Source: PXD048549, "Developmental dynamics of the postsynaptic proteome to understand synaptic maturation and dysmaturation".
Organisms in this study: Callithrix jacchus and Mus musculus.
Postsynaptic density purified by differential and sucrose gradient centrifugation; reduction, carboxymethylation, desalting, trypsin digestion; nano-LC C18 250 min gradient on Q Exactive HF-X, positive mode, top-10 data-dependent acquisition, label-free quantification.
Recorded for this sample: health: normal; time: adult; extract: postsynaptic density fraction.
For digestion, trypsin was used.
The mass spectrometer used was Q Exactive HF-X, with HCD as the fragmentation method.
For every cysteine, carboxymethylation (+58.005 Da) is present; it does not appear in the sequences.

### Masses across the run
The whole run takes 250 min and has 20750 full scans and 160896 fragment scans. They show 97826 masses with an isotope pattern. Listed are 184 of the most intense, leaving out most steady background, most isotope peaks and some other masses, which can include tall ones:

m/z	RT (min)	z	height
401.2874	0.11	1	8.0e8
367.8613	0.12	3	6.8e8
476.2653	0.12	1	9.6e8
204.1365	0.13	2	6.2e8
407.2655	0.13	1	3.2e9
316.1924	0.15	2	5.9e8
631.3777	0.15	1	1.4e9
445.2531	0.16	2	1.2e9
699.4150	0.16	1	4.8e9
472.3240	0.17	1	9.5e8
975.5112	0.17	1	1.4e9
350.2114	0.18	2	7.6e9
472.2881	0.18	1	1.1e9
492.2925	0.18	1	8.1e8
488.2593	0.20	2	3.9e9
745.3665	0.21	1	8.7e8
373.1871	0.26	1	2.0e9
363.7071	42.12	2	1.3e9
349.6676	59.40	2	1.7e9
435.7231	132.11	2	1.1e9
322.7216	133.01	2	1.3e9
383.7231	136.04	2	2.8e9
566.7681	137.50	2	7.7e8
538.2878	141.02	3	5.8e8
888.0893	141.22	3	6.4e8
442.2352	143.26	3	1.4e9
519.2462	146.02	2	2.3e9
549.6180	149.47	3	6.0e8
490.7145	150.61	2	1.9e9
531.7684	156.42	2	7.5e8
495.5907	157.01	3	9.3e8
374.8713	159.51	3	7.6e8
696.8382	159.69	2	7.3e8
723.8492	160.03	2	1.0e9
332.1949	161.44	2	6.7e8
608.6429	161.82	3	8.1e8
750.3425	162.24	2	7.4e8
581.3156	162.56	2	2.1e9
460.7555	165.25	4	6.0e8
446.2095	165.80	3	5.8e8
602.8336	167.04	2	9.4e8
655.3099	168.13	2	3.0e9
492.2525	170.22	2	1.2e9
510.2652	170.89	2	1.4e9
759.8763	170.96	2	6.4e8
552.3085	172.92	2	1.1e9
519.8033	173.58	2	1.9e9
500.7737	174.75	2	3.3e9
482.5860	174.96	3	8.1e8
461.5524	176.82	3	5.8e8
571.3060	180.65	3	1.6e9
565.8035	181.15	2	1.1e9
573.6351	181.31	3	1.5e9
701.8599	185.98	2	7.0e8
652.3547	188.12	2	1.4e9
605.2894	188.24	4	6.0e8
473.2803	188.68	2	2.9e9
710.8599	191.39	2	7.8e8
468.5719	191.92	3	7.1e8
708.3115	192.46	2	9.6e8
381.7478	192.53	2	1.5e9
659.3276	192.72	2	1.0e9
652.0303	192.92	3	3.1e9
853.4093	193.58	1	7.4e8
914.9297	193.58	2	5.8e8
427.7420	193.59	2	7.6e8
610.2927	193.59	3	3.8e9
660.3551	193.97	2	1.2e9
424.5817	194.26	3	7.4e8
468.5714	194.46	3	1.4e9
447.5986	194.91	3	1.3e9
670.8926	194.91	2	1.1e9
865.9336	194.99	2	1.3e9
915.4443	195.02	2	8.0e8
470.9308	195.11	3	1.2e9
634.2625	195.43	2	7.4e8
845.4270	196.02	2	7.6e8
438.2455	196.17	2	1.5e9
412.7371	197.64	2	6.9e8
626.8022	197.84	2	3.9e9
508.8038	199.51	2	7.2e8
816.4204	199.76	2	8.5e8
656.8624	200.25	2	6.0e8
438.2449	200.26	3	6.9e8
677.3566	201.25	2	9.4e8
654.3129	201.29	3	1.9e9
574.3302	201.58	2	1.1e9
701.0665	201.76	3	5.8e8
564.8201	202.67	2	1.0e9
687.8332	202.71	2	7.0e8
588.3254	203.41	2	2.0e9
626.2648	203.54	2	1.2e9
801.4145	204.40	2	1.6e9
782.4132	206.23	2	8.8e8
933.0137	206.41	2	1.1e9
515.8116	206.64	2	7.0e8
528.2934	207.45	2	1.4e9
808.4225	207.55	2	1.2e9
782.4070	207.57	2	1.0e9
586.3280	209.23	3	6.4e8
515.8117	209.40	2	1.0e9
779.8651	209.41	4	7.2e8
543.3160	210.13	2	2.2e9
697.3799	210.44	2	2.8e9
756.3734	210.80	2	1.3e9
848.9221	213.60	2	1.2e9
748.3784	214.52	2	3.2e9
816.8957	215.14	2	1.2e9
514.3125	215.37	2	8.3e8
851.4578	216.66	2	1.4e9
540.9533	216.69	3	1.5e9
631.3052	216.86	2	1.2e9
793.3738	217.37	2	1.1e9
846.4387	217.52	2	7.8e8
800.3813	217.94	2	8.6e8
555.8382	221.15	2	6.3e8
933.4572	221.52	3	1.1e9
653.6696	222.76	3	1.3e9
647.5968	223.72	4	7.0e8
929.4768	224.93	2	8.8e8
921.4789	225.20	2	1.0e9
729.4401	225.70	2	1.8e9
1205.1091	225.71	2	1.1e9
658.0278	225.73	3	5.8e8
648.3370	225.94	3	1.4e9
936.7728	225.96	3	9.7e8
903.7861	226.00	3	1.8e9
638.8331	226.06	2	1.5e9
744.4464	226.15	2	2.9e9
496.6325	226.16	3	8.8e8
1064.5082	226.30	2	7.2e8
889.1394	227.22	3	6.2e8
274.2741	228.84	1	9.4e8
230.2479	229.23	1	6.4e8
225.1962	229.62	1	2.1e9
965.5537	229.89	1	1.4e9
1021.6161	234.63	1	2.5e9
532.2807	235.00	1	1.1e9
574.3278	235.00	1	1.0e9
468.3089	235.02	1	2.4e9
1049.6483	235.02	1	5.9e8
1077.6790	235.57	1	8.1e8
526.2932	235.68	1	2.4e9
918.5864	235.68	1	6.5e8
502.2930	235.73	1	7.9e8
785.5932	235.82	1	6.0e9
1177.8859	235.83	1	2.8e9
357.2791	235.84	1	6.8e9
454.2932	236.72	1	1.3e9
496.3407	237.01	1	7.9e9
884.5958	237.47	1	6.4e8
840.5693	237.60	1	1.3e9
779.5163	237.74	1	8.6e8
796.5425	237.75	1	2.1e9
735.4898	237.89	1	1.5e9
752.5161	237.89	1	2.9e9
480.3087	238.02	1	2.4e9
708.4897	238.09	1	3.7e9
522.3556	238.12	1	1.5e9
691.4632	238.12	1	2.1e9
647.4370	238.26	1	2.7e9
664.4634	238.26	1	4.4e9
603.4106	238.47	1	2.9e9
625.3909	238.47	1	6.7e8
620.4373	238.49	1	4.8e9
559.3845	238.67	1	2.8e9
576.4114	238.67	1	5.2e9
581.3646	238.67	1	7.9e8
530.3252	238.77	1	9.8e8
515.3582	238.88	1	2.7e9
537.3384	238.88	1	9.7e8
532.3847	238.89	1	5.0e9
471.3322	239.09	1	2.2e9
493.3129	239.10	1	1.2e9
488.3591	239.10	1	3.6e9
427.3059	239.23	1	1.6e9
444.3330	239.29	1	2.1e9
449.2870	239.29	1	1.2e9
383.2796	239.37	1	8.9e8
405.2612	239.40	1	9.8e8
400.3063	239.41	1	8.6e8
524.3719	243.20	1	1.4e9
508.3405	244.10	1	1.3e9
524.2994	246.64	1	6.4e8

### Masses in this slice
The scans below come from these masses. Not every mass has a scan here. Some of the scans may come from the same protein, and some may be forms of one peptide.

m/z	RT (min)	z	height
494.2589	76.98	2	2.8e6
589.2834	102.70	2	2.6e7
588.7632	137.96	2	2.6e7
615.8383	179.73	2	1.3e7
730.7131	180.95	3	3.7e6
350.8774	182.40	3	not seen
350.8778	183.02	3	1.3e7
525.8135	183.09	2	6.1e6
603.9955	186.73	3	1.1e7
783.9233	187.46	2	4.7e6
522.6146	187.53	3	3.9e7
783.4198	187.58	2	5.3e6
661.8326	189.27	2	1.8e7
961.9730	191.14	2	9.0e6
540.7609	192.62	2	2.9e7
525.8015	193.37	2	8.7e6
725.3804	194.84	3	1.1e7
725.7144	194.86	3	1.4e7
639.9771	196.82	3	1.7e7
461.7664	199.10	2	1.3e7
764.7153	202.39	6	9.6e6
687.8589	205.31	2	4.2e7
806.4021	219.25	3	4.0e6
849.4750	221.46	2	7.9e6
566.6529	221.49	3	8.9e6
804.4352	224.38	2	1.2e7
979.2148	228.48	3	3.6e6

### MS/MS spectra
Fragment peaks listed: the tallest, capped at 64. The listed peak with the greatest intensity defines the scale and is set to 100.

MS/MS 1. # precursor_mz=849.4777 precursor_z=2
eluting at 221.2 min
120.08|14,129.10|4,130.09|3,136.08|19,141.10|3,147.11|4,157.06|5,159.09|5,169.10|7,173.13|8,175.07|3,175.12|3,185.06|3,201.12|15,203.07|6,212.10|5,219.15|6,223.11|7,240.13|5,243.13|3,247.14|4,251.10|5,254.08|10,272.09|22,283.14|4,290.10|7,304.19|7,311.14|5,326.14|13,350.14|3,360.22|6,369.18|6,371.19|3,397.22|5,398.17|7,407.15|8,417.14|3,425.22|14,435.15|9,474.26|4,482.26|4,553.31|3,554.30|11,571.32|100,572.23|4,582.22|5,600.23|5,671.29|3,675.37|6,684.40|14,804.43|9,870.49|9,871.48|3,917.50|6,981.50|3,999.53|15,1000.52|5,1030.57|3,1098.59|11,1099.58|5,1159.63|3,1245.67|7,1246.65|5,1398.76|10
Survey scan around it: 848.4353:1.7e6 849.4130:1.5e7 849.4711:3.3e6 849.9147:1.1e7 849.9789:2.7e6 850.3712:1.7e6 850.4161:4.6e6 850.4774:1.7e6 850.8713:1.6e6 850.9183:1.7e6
Hits:
  SLVPAAELLESSVINR	99%
Fragment annotation:
| m/z | ion |
|---|---|
| 175.12 | y1 +R |
| 675.37 | y6 |
| 804.43 | y7 +E |
| 917.50 | y8 +L |
| 1030.57 | y9 +L |
| 1159.63 | y10 +E |
| 1398.76 | y13 +PAA |
| 201.12 | b2 +SL |
| 571.32 | y5-17 |
| 173.13 | a2 |
| 240.13 | internal PAA |
| 369.18 | internal PAAE |
| 482.26 | internal PAAEL |

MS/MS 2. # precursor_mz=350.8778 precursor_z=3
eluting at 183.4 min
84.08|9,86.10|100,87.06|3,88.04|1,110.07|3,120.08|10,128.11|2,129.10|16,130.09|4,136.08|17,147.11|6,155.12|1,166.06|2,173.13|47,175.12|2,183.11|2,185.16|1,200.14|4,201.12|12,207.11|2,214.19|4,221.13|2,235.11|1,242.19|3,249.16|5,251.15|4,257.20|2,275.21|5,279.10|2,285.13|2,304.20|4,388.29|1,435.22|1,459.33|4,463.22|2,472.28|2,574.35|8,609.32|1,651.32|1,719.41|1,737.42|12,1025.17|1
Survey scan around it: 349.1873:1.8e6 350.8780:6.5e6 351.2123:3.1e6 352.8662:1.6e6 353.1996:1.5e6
Hits:
  LSLYDALKK	99%
Fragment annotation:
| m/z | ion |
|---|---|
| 147.11 | y1 +K |
| 275.21 | y2 +K |
| 388.29 | y3 +L |
| 459.33 | y4 +A |
| 574.35 | y5 +D |
| 737.42 | y6 +Y |
| 201.12 | b2 +LS |
| 129.10 | y1-18 |
| 130.09 | y1-17 |
| 257.20 | y2-18 |
| 183.11 | b2-18 |
| 173.13 | a2 |
| 214.19 | internal LK-28 |
| 242.19 | internal LK |
| 279.10 | internal YD |
| 463.22 | internal LYDA |
| 84.08 | Imm-K-17 |
| 86.10 | Imm-L/I |
| 88.04 | Imm-D |
| 136.08 | Imm-Y |

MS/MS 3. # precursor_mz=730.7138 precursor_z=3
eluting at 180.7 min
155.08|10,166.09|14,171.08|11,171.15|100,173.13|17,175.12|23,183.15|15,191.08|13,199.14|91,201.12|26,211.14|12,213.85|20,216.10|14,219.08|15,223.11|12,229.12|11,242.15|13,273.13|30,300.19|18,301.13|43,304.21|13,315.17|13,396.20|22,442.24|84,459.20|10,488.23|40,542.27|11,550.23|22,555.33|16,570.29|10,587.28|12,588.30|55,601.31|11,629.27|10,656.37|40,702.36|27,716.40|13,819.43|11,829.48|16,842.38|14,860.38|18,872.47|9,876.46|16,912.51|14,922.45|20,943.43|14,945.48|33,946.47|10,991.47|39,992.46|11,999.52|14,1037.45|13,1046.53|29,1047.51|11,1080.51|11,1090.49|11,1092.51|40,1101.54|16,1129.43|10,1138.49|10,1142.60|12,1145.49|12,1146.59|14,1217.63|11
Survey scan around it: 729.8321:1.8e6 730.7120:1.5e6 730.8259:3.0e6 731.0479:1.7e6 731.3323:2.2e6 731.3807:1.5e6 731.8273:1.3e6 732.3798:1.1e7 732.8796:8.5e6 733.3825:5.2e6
Hits:
  HYLQGSSSIAGLM(ox)LKPTNEK	90%
Fragment annotation:
| m/z | ion |
|---|---|
| 588.30 | y5 |
| 716.40 | y6 +K |
| 829.48 | y7 +L |
| 301.13 | b2 +HY |
| 542.27 | b4 +LQ |
| 860.38 | b8 |
| 1101.54 | b11 +IAG |
| 570.29 | y5-18 |
| 912.51 | y8-64 |
| 396.20 | b3-18 |
| 842.38 | b8-18 |
| 273.13 | a2 |

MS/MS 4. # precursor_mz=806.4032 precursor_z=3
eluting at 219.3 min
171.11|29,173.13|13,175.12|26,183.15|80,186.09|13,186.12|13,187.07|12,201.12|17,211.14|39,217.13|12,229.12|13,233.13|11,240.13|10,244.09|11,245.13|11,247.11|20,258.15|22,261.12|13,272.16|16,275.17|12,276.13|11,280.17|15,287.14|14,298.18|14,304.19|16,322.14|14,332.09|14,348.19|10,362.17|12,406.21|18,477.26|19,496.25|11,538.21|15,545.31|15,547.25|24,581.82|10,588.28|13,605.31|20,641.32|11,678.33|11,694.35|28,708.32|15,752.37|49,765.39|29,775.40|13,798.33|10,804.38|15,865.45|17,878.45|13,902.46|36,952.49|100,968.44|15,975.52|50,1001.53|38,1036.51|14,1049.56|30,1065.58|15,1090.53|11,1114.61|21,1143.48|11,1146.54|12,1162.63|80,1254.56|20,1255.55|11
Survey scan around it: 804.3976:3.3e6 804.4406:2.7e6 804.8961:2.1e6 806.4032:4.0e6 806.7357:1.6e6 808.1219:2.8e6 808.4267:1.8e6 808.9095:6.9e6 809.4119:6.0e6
Hits:
  AVTGYTDPYTGQPISLFQAMQK picked at isotope +1	99%
Fragment annotation:
| m/z | ion |
|---|---|
| 275.17 | y2 +QK |
| 406.21 | y3 +M |
| 477.26 | y4 +A |
| 605.31 | y5 +Q |
| 752.37 | y6 +F |
| 865.45 | y7 +L |
| 952.49 | y8 +S |
| 1065.58 | y9 +I |
| 1162.63 | y10 +P |
| 581.82 | y10^2+ |
| 171.11 | b2 +AV |
| 272.16 | b3 +T |
| 708.32 | b7 |
| 968.44 | b9 +PY |
| 1254.56 | b12 +TGQ |
| 258.15 | y2-17 |
| 588.28 | y5-17 |
| 280.17 | internal PIS-18 |
| 287.14 | internal TGQ |
| 298.18 | internal PIS |
| 322.14 | internal TGY |
| 348.19 | internal SLF |
| 362.17 | internal PYT |

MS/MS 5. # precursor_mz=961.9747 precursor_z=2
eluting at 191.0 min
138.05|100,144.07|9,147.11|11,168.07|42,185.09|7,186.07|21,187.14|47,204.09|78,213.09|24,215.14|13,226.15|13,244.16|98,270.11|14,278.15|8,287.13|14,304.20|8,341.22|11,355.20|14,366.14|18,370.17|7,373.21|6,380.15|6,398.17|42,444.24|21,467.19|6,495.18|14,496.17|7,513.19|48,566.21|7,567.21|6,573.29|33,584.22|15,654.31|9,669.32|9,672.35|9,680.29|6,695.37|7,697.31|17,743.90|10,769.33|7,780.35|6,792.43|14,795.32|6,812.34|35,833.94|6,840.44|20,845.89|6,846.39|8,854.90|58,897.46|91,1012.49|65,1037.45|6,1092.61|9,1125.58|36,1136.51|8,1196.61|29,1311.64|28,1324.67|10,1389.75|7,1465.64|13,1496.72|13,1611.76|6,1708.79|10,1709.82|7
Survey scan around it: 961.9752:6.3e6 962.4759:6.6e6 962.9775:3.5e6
Hits:
  TLPN(deam)GQDALDGPAVEAEPK	98%
Fragment annotation:
| m/z | ion |
|---|---|
| 147.11 | y1 +K |
| 244.16 | y2 +P |
| 373.21 | y3 +E |
| 444.24 | y4 +A |
| 573.29 | y5 +E |
| 672.35 | y6 +V |
| 840.44 | y8 +PA |
| 897.46 | y9 +G |
| 1012.49 | y10 +D |
| 1125.58 | y11 +L |
| 1196.61 | y12 +A |
| 1311.64 | y13 +D |
| 1496.72 | y15 +GQ |
| 1708.79 | y17 +PN(deam) |
| 854.90 | y17^2+ |
| 215.14 | b2 +TL |
| 226.15 | y2-18 |
| 355.20 | y3-18 |
| 845.89 | y17-18^2+ |
| 846.39 | y17-17^2+ |
| 780.35 | b8-18 |
| 187.14 | a2 |
| 185.09 | internal PN(deam)-28 |
| 213.09 | internal PN(deam) |
| 270.11 | internal PN(deam)G |
| 398.17 | internal PN(deam)GQ |
| 513.19 | internal PN(deam)GQD |

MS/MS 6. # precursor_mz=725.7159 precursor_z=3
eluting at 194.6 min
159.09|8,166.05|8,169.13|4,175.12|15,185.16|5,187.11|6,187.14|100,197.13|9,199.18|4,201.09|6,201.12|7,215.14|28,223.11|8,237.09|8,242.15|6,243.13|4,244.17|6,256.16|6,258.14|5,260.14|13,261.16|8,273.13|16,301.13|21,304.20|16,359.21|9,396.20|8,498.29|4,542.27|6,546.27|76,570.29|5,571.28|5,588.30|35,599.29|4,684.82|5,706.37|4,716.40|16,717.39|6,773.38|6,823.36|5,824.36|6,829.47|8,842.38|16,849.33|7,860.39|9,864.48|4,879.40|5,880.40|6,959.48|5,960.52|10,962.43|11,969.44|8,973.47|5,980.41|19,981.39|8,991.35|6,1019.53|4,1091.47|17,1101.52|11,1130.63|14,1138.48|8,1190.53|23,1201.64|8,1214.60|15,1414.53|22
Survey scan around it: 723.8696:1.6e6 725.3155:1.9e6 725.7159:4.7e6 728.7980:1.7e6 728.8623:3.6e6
Hits:
  HYLQGSSSIAGLMLKPTNEK picked at isotope +1	99%
Fragment annotation:
| m/z | ion |
|---|---|
| 588.30 | y5 |
| 716.40 | y6 +K |
| 829.47 | y7 +L |
| 960.52 | y8 +M |
| 1130.63 | y10 +GL |
| 1201.64 | y11 +A |
| 301.13 | b2 +HY |
| 542.27 | b4 +LQ |
| 599.29 | b5 +G |
| 860.39 | b8 +SSS |
| 973.47 | b9 +I |
| 1101.52 | b11 +AG |
| 1214.60 | b12 +L |
| 258.14 | y2-18 |
| 570.29 | y5-18 |
| 396.20 | b3-18 |
| 842.38 | b8-18 |
| 273.13 | a2 |
| 242.15 | internal IAG |
| 571.28 | y5-18 iso1 |

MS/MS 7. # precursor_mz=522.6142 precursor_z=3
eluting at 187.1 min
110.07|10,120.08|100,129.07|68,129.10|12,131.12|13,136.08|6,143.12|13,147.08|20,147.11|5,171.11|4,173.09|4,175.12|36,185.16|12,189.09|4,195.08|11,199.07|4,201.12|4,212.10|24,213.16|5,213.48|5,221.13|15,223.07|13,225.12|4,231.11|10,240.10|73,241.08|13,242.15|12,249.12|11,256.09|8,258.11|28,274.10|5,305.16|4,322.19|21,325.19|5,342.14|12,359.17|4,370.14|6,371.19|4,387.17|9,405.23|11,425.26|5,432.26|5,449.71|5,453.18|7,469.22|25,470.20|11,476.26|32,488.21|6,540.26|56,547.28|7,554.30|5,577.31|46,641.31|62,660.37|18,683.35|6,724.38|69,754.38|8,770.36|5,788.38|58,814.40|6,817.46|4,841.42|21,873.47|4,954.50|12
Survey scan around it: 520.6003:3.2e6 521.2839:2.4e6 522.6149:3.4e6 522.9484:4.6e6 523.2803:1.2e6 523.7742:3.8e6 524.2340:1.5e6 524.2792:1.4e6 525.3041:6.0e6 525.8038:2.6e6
Hits:
  LQEAGILSAEELHR	90%
Fragment annotation:
| m/z | ion |
|---|---|
| 175.12 | y1 +R |
| 425.26 | y3 +LH |
| 554.30 | y4 +E |
| 683.35 | y5 +E |
| 754.38 | y6 +A |
| 841.42 | y7 +S |
| 954.50 | y8 +L |
| 242.15 | b2 +LQ |
| 371.19 | b3 +E |
| 225.12 | b2-17 |
| 110.07 | Imm-H |

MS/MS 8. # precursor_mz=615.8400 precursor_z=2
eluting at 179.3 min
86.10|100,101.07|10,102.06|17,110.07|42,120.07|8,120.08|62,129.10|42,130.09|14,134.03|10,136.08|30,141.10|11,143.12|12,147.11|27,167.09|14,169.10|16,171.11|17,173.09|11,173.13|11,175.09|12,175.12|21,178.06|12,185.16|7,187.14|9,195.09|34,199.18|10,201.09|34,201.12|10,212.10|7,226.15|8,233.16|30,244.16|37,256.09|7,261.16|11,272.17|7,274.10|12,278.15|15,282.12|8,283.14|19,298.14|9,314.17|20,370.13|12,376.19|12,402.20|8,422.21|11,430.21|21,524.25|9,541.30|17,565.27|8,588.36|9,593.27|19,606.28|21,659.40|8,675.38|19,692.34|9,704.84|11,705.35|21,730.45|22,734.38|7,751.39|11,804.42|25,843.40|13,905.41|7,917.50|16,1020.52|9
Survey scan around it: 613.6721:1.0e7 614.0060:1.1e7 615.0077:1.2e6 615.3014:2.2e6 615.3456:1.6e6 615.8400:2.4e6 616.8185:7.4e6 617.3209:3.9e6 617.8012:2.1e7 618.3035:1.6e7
Compared with scan 1, this peptide measures about 467.28 Da lighter. Shared peaks include that scan's y1, y6, y7 and y8.
Hits:
  AELLESSVINR	95%
Fragment annotation:
| m/z | ion |
|---|---|
| 175.12 | y1 +R |
| 675.38 | y6 |
| 804.42 | y7 +E |
| 917.50 | y8 +L |
| 201.09 | b2 +AE |
| 314.17 | b3 +L |
| 173.09 | a2 |
| 86.10 | Imm-L/I |
| 102.06 | Imm-E |

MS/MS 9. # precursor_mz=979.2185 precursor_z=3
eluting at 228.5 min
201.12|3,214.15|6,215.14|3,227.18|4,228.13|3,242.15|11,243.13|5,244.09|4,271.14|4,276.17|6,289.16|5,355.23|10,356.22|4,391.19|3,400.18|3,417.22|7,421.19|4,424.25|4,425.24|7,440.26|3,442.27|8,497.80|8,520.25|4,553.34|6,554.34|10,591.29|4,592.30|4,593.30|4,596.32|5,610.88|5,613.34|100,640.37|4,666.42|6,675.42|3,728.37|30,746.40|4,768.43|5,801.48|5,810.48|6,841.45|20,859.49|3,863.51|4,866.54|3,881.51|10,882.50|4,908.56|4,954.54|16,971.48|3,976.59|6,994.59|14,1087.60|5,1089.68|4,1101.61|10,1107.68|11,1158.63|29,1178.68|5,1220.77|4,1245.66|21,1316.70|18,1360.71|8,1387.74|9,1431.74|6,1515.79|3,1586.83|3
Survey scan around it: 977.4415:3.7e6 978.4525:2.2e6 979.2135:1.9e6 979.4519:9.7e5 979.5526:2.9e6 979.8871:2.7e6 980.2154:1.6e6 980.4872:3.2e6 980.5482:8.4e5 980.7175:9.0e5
Hits:
  QLLSPGTALILLEAQAASGFLLDPVQNR	98%
Fragment annotation:
| m/z | ion |
|---|---|
| 289.16 | y2 +NR |
| 417.22 | y3 +Q |
| 613.34 | y5 +PV |
| 728.37 | y6 +D |
| 841.45 | y7 +L |
| 954.54 | y8 +L |
| 1101.61 | y9 +F |
| 1158.63 | y10 +G |
| 1245.66 | y11 +S |
| 1316.70 | y12 +A |
| 1387.74 | y13 +A |
| 1515.79 | y14 +Q |
| 1586.83 | y15 +A |
| 242.15 | b2 +QL |
| 355.23 | b3 +L |
| 442.27 | b4 +S |
| 768.43 | b8 |
| 881.51 | b9 +L |
| 994.59 | b10 +I |
| 1107.68 | b11 +L |
| 1220.77 | b12 +L |
| 596.32 | y5-17 |
| 424.25 | b4-18 |
| 425.24 | b4-17 |
| 863.51 | b9-18 |
| 976.59 | b10-18 |
| 214.15 | a2 |
| 201.12 | internal LS |
| 215.14 | internal LE-28 |
| 227.18 | internal LL |
| 228.13 | internal VQ |
| 243.13 | internal LE |
| 271.14 | internal AQA |
| 356.22 | internal LLE |
| 400.18 | internal EAQA |
| 553.34 | internal PGTALI |

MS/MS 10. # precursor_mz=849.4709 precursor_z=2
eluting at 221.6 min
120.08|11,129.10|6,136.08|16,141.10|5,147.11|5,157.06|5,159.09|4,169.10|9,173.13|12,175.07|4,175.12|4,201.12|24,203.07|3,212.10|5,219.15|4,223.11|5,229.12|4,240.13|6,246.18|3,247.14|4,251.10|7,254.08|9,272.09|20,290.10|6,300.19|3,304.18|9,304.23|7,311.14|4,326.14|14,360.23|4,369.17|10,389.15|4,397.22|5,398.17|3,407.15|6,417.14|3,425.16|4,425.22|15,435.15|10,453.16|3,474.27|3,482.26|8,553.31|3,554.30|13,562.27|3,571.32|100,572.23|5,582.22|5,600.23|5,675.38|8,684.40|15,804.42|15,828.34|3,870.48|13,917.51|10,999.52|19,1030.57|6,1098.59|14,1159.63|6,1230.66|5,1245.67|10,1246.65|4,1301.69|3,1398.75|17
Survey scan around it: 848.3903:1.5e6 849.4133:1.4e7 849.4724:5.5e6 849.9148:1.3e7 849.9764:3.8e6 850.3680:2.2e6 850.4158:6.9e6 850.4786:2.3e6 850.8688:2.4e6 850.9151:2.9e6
The same precursor as scan 1 and at about the same time. The peaks in common include that scan's b2, y1, y6, y7, y8, y9, y10 and y13.
Hits:
  SLVPAAELLESSVINR	90%
Fragment annotation:
| m/z | ion |
|---|---|
| 175.12 | y1 +R |
| 675.38 | y6 |
| 804.42 | y7 +E |
| 917.51 | y8 +L |
| 1030.57 | y9 +L |
| 1159.63 | y10 +E |
| 1230.66 | y11 +A |
| 1301.69 | y12 +A |
| 1398.75 | y13 +P |
| 201.12 | b2 +SL |
| 300.19 | b3 +V |
| 571.32 | y5-17 |
| 173.13 | a2 |
| 240.13 | internal PAA |
| 369.17 | internal PAAE |
| 482.26 | internal PAAEL |

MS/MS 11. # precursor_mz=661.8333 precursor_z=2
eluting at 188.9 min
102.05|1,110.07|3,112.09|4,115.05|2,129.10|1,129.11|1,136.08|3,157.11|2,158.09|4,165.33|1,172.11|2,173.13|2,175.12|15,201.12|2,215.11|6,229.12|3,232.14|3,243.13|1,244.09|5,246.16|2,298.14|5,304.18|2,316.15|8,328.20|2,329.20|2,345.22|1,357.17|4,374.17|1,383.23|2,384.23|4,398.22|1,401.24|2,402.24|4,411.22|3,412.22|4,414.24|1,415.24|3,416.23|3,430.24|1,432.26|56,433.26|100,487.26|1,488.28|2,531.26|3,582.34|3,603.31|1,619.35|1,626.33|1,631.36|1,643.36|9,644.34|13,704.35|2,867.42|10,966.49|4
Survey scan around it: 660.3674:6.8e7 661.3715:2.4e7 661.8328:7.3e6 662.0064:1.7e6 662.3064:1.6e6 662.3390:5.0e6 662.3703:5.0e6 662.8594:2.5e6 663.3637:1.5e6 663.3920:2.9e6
Hits:
  GGELVYTDLEAR	99%
Fragment annotation:
| m/z | ion |
|---|---|
| 175.12 | y1 +R |
| 246.16 | y2 +A |
| 488.28 | y4 +LE |
| 603.31 | y5 +D |
| 704.35 | y6 +T |
| 867.42 | y7 +Y |
| 966.49 | y8 +V |
| 115.05 | b2 +GG |
| 244.09 | b3 +E |
| 357.17 | b4 +L |
| 157.11 | y1-18 |
| 158.09 | y1-17 |
| 102.05 | Imm-E |
| 112.09 | Imm-R-17 |
| 129.11 | Imm-R |
| 136.08 | Imm-Y |

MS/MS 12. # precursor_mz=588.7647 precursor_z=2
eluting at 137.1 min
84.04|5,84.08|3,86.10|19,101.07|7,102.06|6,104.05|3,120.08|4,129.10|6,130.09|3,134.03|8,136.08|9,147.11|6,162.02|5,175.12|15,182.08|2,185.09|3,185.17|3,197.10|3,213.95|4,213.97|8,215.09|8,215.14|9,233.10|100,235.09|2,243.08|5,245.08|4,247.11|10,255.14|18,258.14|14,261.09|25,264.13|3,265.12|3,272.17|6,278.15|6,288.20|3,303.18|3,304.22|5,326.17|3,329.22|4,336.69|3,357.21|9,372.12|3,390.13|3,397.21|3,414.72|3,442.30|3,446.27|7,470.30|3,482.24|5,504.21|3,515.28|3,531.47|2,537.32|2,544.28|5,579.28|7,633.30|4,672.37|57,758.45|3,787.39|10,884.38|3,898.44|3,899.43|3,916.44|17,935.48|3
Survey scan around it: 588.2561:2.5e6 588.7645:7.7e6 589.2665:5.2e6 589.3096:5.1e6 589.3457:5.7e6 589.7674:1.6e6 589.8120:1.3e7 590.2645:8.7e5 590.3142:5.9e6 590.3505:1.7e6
Hits:
  CVEDPETGLR	99%
Fragment annotation:
| m/z | ion |
|---|---|
| 175.12 | y1 +R |
| 288.20 | y2 +L |
| 446.27 | y4 +TG |
| 672.37 | y6 +PE |
| 336.69 | y6^2+ |
| 787.39 | y7 +D |
| 916.44 | y8 +E |
| 261.09 | b2 +CV |
| 390.13 | b3 +E |
| 898.44 | y8-18 |
| 243.08 | b2-18 |
| 372.12 | b3-18 |
| 134.03 | a1 |
| 233.10 | a2 |
| 245.08 | internal ED |
| 84.04 | Imm-E-18 |
| 86.10 | Imm-L/I |
| 102.06 | Imm-E |
| 899.43 | y8-18 iso1 |

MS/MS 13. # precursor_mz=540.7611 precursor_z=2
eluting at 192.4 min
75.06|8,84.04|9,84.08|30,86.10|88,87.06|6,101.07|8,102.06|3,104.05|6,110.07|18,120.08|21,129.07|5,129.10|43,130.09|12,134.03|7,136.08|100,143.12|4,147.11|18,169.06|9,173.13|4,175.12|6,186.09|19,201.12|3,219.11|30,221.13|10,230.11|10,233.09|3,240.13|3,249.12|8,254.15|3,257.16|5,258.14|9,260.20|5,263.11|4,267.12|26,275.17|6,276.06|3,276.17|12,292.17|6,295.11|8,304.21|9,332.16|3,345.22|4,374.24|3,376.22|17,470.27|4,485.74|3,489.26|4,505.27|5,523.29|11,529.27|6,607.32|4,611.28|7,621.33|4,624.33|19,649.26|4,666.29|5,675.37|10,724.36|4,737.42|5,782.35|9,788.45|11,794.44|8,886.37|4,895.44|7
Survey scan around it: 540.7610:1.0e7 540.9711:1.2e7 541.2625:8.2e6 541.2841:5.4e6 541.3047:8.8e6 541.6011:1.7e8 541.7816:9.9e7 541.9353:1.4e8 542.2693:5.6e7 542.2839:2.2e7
Hits:
  GQLCFEGLR	99%
Fragment annotation:
| m/z | ion |
|---|---|
| 175.12 | y1 +R |
| 345.22 | y3 +GL |
| 621.33 | y5 +FE |
| 782.35 | y6 +C |
| 895.44 | y7 +L |
| 186.09 | b2 +GQ |
| 169.06 | b2-17 |
| 84.04 | Imm-E-18 |
| 86.10 | Imm-L/I |
| 101.07 | Imm-Q |
| 102.06 | Imm-E |
| 120.08 | Imm-F |

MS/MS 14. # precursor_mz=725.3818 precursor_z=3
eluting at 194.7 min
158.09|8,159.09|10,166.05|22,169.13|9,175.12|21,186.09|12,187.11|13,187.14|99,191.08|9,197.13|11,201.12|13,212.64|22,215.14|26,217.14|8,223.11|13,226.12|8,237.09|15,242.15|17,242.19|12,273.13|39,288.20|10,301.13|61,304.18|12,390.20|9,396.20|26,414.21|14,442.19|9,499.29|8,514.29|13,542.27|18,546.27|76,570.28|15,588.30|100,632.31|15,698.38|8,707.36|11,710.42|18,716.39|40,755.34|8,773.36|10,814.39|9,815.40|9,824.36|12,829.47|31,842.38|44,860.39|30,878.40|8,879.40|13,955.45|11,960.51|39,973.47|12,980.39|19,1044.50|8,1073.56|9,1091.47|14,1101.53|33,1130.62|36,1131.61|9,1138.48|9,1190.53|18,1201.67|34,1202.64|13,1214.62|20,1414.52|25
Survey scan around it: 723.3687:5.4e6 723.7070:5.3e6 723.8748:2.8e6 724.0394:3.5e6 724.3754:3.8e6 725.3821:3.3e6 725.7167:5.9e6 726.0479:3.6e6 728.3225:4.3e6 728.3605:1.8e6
Relative to scan 3, this peptide measures about 16.00 Da lighter. The peaks in common include that scan's b2, b4, b8, b11, y5, y6 and y7.
Hits:
  HYLQGSSSIAGLMLKPTNEK	99%
Fragment annotation:
| m/z | ion |
|---|---|
| 390.20 | y3 +NEK |
| 588.30 | y5 +PT |
| 716.39 | y6 +K |
| 829.47 | y7 +L |
| 960.51 | y8 +M |
| 1130.62 | y10 +GL |
| 1201.67 | y11 +A |
| 301.13 | b2 +HY |
| 414.21 | b3 +L |
| 542.27 | b4 +Q |
| 773.36 | b7 +GSS |
| 860.39 | b8 +S |
| 973.47 | b9 +I |
| 1044.50 | b10 +A |
| 1101.53 | b11 +G |
| 1214.62 | b12 +L |
| 570.28 | y5-18 |
| 698.38 | y6-18 |
| 396.20 | b3-18 |
| 755.34 | b7-18 |
| 842.38 | b8-18 |
| 955.45 | b9-18 |
| 273.13 | a2 |
| 158.09 | internal QG-28 |
| 186.09 | internal QG |
| 201.12 | internal SI |
| 242.15 | internal LQ |
| 242.19 | internal LK |
| 442.19 | internal PTNE |

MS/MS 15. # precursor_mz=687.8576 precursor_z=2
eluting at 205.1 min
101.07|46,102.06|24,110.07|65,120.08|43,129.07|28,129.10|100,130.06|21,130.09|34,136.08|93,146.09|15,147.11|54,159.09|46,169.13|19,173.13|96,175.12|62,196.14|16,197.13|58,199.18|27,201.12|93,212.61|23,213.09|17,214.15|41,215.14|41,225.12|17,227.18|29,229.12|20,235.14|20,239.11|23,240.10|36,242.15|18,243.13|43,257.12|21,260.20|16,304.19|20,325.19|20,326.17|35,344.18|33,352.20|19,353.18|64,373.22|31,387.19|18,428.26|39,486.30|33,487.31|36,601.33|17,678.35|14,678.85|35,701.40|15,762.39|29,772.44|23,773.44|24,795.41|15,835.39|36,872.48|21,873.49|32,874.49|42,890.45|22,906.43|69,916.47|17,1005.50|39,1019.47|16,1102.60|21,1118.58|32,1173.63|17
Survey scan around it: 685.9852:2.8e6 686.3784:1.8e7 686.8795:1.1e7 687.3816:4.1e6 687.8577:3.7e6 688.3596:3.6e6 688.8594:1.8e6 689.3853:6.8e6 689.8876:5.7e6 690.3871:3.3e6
Hits:
  QQLVASMEEALR	90%
Fragment annotation:
| m/z | ion |
|---|---|
| 175.12 | y1 +R |
| 835.39 | y7 |
| 906.43 | y8 +A |
| 1005.50 | y9 +V |
| 1118.58 | y10 +L |
| 257.12 | b2 +QQ |
| 239.11 | b2-18 |
| 240.10 | b2-17 |
| 352.20 | b3-18 |
| 353.18 | b3-17 |
| 101.07 | a1 |
| 678.85 | p-18^2+ |
| 102.06 | Imm-E |
Likely also present: SLADLTAVDIPTR, charge 2, m/z 686.38; its peaks: b2 201.12, y3 373.22, b4 387.19, y4 486.30, y5 601.33, y8 872.48

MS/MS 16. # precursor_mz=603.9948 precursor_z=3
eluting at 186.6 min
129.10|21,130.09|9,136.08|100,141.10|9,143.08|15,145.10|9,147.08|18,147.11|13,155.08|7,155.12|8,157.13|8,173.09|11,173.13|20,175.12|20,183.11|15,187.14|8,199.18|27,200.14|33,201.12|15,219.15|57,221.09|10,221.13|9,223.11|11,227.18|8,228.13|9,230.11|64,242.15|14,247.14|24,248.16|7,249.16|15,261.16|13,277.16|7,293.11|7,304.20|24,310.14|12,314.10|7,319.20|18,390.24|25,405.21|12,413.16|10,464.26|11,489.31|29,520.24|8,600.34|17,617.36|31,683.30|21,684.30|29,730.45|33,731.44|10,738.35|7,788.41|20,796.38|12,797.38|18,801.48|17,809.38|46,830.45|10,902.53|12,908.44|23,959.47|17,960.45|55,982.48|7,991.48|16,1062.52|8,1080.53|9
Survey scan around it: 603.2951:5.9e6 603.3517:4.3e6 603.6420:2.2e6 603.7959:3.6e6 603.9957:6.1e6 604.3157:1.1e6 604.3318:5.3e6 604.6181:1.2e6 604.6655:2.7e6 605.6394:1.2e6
Hits:
  AALAHSEEVTALQVAATK	99%
Fragment annotation:
| m/z | ion |
|---|---|
| 147.11 | y1 +K |
| 248.16 | y2 +T |
| 319.20 | y3 +A |
| 390.24 | y4 +A |
| 489.31 | y5 +V |
| 617.36 | y6 +Q |
| 730.45 | y7 +L |
| 801.48 | y8 +A |
| 902.53 | y9 +T |
| 143.08 | b2 +AA |
| 464.26 | b5 +LAH |
| 809.38 | b8 +SEE |
| 908.44 | b9 +V |
| 1080.53 | b11 +TA |
| 129.10 | y1-18 |
| 130.09 | y1-17 |
| 600.34 | y6-17 |
| 991.48 | b10-18 |
| 1062.52 | b11-18 |
| 242.15 | internal VAA |

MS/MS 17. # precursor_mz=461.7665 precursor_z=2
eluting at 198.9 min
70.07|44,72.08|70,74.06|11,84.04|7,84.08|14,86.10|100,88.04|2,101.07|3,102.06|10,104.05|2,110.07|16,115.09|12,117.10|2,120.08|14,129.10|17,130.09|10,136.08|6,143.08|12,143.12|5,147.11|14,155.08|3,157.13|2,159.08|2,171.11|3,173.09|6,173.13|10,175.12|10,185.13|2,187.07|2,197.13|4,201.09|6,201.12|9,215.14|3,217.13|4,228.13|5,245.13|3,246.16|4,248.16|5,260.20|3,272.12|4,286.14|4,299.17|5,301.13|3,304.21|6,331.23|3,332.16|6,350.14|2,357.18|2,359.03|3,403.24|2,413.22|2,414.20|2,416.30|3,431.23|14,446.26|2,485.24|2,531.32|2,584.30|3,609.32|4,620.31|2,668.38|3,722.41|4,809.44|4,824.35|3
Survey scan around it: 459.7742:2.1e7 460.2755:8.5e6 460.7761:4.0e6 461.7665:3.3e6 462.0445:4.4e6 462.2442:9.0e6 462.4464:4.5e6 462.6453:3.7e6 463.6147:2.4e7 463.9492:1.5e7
Against scan 2, the neutral mass is about 128.09 Da lighter. Shared peaks include scan 2's b2 and y1. Moved by the same mass: scan 2's y3 to 260.20 (y2 here), y4 to 331.23 (y3 here), y5 to 446.26 (y4 here), y6 to 609.32 (y5 here).
Hits:
  LSLYDALK	99%
Fragment annotation:
| m/z | ion |
|---|---|
| 147.11 | y1 +K |
| 260.20 | y2 +L |
| 331.23 | y3 +A |
| 446.26 | y4 +D |
| 609.32 | y5 +Y |
| 722.41 | y6 +L |
| 809.44 | y7 +S |
| 201.12 | b2 +LS |
| 129.10 | y1-18 |
| 130.09 | y1-17 |
| 173.13 | a2 |
| 350.14 | internal YDA |
| 84.08 | Imm-K-17 |
| 86.10 | Imm-L/I |
| 88.04 | Imm-D |
| 136.08 | Imm-Y |

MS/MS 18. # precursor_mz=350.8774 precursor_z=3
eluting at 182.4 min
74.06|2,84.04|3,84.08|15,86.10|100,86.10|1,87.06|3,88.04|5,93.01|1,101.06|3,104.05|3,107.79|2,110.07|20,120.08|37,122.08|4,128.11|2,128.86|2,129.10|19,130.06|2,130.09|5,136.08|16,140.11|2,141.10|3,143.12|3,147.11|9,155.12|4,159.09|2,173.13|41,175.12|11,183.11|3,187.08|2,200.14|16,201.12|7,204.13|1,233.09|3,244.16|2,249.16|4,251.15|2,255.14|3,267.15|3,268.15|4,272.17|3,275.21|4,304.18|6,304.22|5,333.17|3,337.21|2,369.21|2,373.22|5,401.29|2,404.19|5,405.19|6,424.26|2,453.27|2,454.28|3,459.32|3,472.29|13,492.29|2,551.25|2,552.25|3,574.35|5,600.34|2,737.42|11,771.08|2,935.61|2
The same precursor as scan 2. The peaks in common include that scan's b2, y1, y2, y4, y5 and y6.
Hits:
  LSLYDALKK	99%
Fragment annotation:
| m/z | ion |
|---|---|
| 147.11 | y1 +K |
| 74.06 | y1^2+ |
| 275.21 | y2 +K |
| 459.32 | y4 +AL |
| 574.35 | y5 +D |
| 737.42 | y6 +Y |
| 369.21 | y6^2+ |
| 201.12 | b2 +LS |
| 129.10 | y1-18 |
| 130.09 | y1-17 |
| 183.11 | b2-18 |
| 173.13 | a2 |
| 84.08 | Imm-K-17 |
| 86.10 | Imm-L/I |
| 88.04 | Imm-D |
| 136.08 | Imm-Y |

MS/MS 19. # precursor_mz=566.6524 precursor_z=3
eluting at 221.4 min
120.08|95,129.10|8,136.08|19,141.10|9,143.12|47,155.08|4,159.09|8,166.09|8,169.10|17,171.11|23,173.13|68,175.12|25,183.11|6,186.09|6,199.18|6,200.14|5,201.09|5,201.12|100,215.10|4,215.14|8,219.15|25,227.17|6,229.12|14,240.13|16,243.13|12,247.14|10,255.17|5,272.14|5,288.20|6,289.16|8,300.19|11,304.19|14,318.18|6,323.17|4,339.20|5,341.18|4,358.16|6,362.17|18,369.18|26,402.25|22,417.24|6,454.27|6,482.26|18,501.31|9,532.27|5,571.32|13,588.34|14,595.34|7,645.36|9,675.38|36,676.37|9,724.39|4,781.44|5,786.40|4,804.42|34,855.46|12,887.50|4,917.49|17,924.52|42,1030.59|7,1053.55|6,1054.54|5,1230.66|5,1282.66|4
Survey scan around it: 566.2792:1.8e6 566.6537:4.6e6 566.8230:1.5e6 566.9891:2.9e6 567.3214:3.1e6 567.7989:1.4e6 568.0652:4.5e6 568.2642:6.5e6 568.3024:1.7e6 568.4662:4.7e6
Same neutral mass as scan 1, in a different charge state and at about the same time. Shared peaks include scan 1's b2, y1, y6, y7, y8 and y9.
Hits:
  SLVPAAELLESSVINR	99%
Fragment annotation:
| m/z | ion |
|---|---|
| 175.12 | y1 +R |
| 289.16 | y2 +N |
| 402.25 | y3 +I |
| 501.31 | y4 +V |
| 588.34 | y5 +S |
| 675.38 | y6 +S |
| 804.42 | y7 +E |
| 917.49 | y8 +L |
| 1030.59 | y9 +L |
| 1230.66 | y11 +AE |
| 201.12 | b2 +SL |
| 300.19 | b3 +V |
| 781.44 | b8 |
| 272.14 | y2-17 |
| 571.32 | y5-17 |
| 786.40 | y7-18 |
| 183.11 | b2-18 |
| 173.13 | a2 |
| 240.13 | internal PAA |
| 339.20 | internal VPAA |
| 369.18 | internal PAAE |
| 482.26 | internal PAAEL |
| 595.34 | internal PAAELL |

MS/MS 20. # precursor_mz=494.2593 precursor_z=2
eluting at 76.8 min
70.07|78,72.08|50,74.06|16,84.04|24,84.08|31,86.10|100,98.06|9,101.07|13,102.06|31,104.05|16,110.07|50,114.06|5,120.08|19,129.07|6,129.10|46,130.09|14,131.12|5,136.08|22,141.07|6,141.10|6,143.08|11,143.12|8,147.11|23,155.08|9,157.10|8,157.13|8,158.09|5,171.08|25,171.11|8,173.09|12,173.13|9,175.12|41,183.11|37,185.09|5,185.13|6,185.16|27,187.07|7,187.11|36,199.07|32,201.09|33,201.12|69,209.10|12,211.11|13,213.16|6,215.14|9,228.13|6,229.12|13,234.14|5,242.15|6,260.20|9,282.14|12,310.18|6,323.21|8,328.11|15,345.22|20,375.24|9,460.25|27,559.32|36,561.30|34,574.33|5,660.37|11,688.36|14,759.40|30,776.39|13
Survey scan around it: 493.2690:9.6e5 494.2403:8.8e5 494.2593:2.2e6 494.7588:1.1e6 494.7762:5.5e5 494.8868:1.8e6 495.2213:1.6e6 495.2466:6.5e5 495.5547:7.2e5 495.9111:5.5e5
Hits:
  EVAEVDAVR	99%
Fragment annotation:
| m/z | ion |
|---|---|
| 175.12 | y1 +R |
| 345.22 | y3 +AV |
| 460.25 | y4 +D |
| 559.32 | y5 +V |
| 688.36 | y6 +E |
| 759.40 | y7 +A |
| 229.12 | b2 +EV |
| 158.09 | y1-17 |
| 211.11 | b2-18 |
| 282.14 | b3-18 |
| 102.06 | a1 |
| 201.12 | a2 |
| 72.08 | Imm-V |
| 84.04 | Imm-E-18 |

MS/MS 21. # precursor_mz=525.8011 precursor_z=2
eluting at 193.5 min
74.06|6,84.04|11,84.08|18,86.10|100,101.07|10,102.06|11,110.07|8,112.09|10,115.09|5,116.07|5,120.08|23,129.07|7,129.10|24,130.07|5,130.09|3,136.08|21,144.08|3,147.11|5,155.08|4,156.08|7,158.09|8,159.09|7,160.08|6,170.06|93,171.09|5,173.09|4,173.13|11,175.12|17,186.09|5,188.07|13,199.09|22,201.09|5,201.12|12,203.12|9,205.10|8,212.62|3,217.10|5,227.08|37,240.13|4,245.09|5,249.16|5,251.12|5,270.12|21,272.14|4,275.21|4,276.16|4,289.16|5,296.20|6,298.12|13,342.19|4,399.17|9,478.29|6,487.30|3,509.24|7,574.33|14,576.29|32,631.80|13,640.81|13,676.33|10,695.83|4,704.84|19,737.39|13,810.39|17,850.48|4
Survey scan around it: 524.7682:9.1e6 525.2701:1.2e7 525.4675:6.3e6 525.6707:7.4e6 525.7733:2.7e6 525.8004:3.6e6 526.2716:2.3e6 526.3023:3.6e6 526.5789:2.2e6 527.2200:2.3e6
Hits:
  LSIYSALQR	99%
Fragment annotation:
| m/z | ion |
|---|---|
| 175.12 | y1 +R |
| 487.30 | y4 +ALQ |
| 574.33 | y5 +S |
| 737.39 | y6 +Y |
| 850.48 | y7 +I |
| 201.12 | b2 +LS |
| 158.09 | y1-17 |
| 296.20 | b3-18 |
| 173.13 | a2 |
| 84.04 | Imm-Q-17 |
| 86.10 | Imm-L/I |
| 101.07 | Imm-Q |
| 112.09 | Imm-R-17 |
| 136.08 | Imm-Y |

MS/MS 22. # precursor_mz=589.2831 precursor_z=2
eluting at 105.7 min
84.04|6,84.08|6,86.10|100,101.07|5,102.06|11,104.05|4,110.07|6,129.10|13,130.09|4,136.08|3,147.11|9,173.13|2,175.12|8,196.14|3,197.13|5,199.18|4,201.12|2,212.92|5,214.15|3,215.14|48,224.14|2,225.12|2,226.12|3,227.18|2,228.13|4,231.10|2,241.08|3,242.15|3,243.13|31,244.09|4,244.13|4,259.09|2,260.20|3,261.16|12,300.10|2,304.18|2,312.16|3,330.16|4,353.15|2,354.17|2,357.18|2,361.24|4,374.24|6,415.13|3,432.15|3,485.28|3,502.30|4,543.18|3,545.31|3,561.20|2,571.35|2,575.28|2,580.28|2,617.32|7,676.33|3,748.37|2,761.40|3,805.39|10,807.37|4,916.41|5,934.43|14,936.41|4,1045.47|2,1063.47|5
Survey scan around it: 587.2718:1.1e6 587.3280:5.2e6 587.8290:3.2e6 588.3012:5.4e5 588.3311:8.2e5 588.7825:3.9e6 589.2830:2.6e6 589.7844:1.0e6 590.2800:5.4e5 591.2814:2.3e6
Hits:
  IEEGMDQINK picked at isotope +1	90%
  QLEMTAEAER	5%
More than one peptide fits the precursor and some of the fragments.
Fragment annotation (top candidate):
| m/z | ion |
|---|---|
| 147.11 | y1 +K |
| 261.16 | y2 +N |
| 374.24 | y3 +I |
| 502.30 | y4 +Q |
| 617.32 | y5 +D |
| 805.39 | y7 +GM |
| 934.43 | y8 +E |
| 1063.47 | y9 +E |
| 243.13 | b2 +IE |
| 916.41 | b8 |
| 129.10 | y1-18 |
| 130.09 | y1-17 |
| 1045.47 | y9-18 |
| 225.12 | b2-18 |
| 354.17 | b3-18 |
| 215.14 | a2 |
| 214.15 | internal QI-28 |
| 228.13 | internal IN |
| 231.10 | internal EE-28 |
| 241.08 | internal EE-18 |
| 242.15 | internal QI |
| 244.09 | internal DQ |
| 259.09 | internal EE |
| 357.18 | internal DQI |
| 432.15 | internal GMDQ |
| 84.04 | Imm-E-18 |
| 84.08 | Imm-K-17 |
| 86.10 | Imm-L/I |
| 101.07 | Imm-Q |
| 102.06 | Imm-E |
| 104.05 | Imm-M |

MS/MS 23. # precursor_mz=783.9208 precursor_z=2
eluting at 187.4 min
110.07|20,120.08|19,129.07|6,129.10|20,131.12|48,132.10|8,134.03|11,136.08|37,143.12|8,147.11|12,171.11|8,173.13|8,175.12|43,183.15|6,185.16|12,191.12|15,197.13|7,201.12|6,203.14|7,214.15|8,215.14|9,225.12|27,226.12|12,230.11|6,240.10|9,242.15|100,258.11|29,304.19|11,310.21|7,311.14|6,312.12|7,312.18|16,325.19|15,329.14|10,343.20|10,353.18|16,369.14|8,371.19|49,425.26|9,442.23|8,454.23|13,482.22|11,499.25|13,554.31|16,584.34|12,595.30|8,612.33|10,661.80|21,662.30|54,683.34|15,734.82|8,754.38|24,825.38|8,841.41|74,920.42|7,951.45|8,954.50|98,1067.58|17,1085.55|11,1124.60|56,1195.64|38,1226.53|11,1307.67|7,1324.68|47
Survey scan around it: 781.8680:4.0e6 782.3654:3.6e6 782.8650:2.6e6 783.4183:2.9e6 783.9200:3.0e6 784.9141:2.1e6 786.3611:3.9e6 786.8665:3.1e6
Hits:
  LQEAGILSAEELHR picked at isotope +1	99%
Fragment annotation:
| m/z | ion |
|---|---|
| 175.12 | y1 +R |
| 312.18 | y2 +H |
| 425.26 | y3 +L |
| 554.31 | y4 +E |
| 683.34 | y5 +E |
| 754.38 | y6 +A |
| 841.41 | y7 +S |
| 954.50 | y8 +L |
| 1067.58 | y9 +I |
| 1124.60 | y10 +G |
| 1195.64 | y11 +A |
| 1324.68 | y12 +E |
| 242.15 | b2 +LQ |
| 371.19 | b3 +E |
| 442.23 | b4 +A |
| 499.25 | b5 +G |
| 612.33 | b6 +I |
| 1307.67 | y12-17 |
| 225.12 | b2-17 |
| 353.18 | b3-18 |
| 482.22 | b5-17 |
| 595.30 | b6-17 |
| 214.15 | a2 |
| 343.20 | a3 |
| 584.34 | a6 |
| 129.07 | internal AG |
| 143.12 | internal GI-28 |
| 171.11 | internal GI |
| 173.13 | internal LS-28 |
| 201.12 | internal LS |
| 230.11 | internal QE-28 |
| 240.10 | internal QE-18 |
| 258.11 | internal QE |
| 311.14 | internal QEA-18 |
| 329.14 | internal QEA |
| 110.07 | Imm-H |

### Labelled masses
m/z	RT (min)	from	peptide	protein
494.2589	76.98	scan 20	EVAEVDAVR	PLEC
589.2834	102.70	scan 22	IEEGMDQINK picked at isotope +1	Snap25 (or a close relative)
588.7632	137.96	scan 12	CVEDPETGLR	PLEC
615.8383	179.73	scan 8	AELLESSVINR	PLEC
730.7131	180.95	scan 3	HYLQGSSSIAGLM(ox)LKPTNEK	PLEC
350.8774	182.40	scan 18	LSLYDALKK	PLEC
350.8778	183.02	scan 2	LSLYDALKK	PLEC
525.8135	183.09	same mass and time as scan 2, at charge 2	LSLYDALKK	PLEC
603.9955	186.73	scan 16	AALAHSEEVTALQVAATK	PLEC
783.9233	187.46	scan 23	LQEAGILSAEELHR picked at isotope +1	PLEC
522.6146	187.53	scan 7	LQEAGILSAEELHR	PLEC
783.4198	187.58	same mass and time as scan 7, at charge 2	LQEAGILSAEELHR	PLEC
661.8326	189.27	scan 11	GGELVYTDLEAR	PLEC
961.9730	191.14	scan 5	TLPN(deam)GQDALDGPAVEAEPK	PLEC
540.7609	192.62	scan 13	GQLCFEGLR	PLEC
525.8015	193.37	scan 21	LSIYSALQR	PLEC
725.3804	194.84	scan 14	HYLQGSSSIAGLMLKPTNEK	PLEC
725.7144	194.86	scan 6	HYLQGSSSIAGLMLKPTNEK picked at isotope +1	PLEC
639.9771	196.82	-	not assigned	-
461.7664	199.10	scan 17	LSLYDALK	PLEC
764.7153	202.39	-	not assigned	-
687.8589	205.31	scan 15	QQLVASMEEALR	PLEC
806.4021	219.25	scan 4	AVTGYTDPYTGQPISLFQAMQK picked at isotope +1	PLEC
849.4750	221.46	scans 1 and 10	SLVPAAELLESSVINR	PLEC
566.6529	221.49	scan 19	SLVPAAELLESSVINR	PLEC
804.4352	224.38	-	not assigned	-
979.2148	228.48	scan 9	QLLSPGTALILLEAQAASGFLLDPVQNR	PLEC

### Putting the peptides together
- Scans 1, 2, 3, 4, 5, 6, 7, 8, 9, 10, 11, 12, 13, 14, 15, 16, 17, 18, 19, 20, 21 and 23: 16 peptides of Plectin (PLEC, F7H3U5). These scans cover residues 2682-2693, 2743-2779, 2794-2807, 2826-2882, 2909-2930, 3007-3016, 3027-3038, 3106-3130, 3145-3153 and 3174-3182 of its 4683 residues.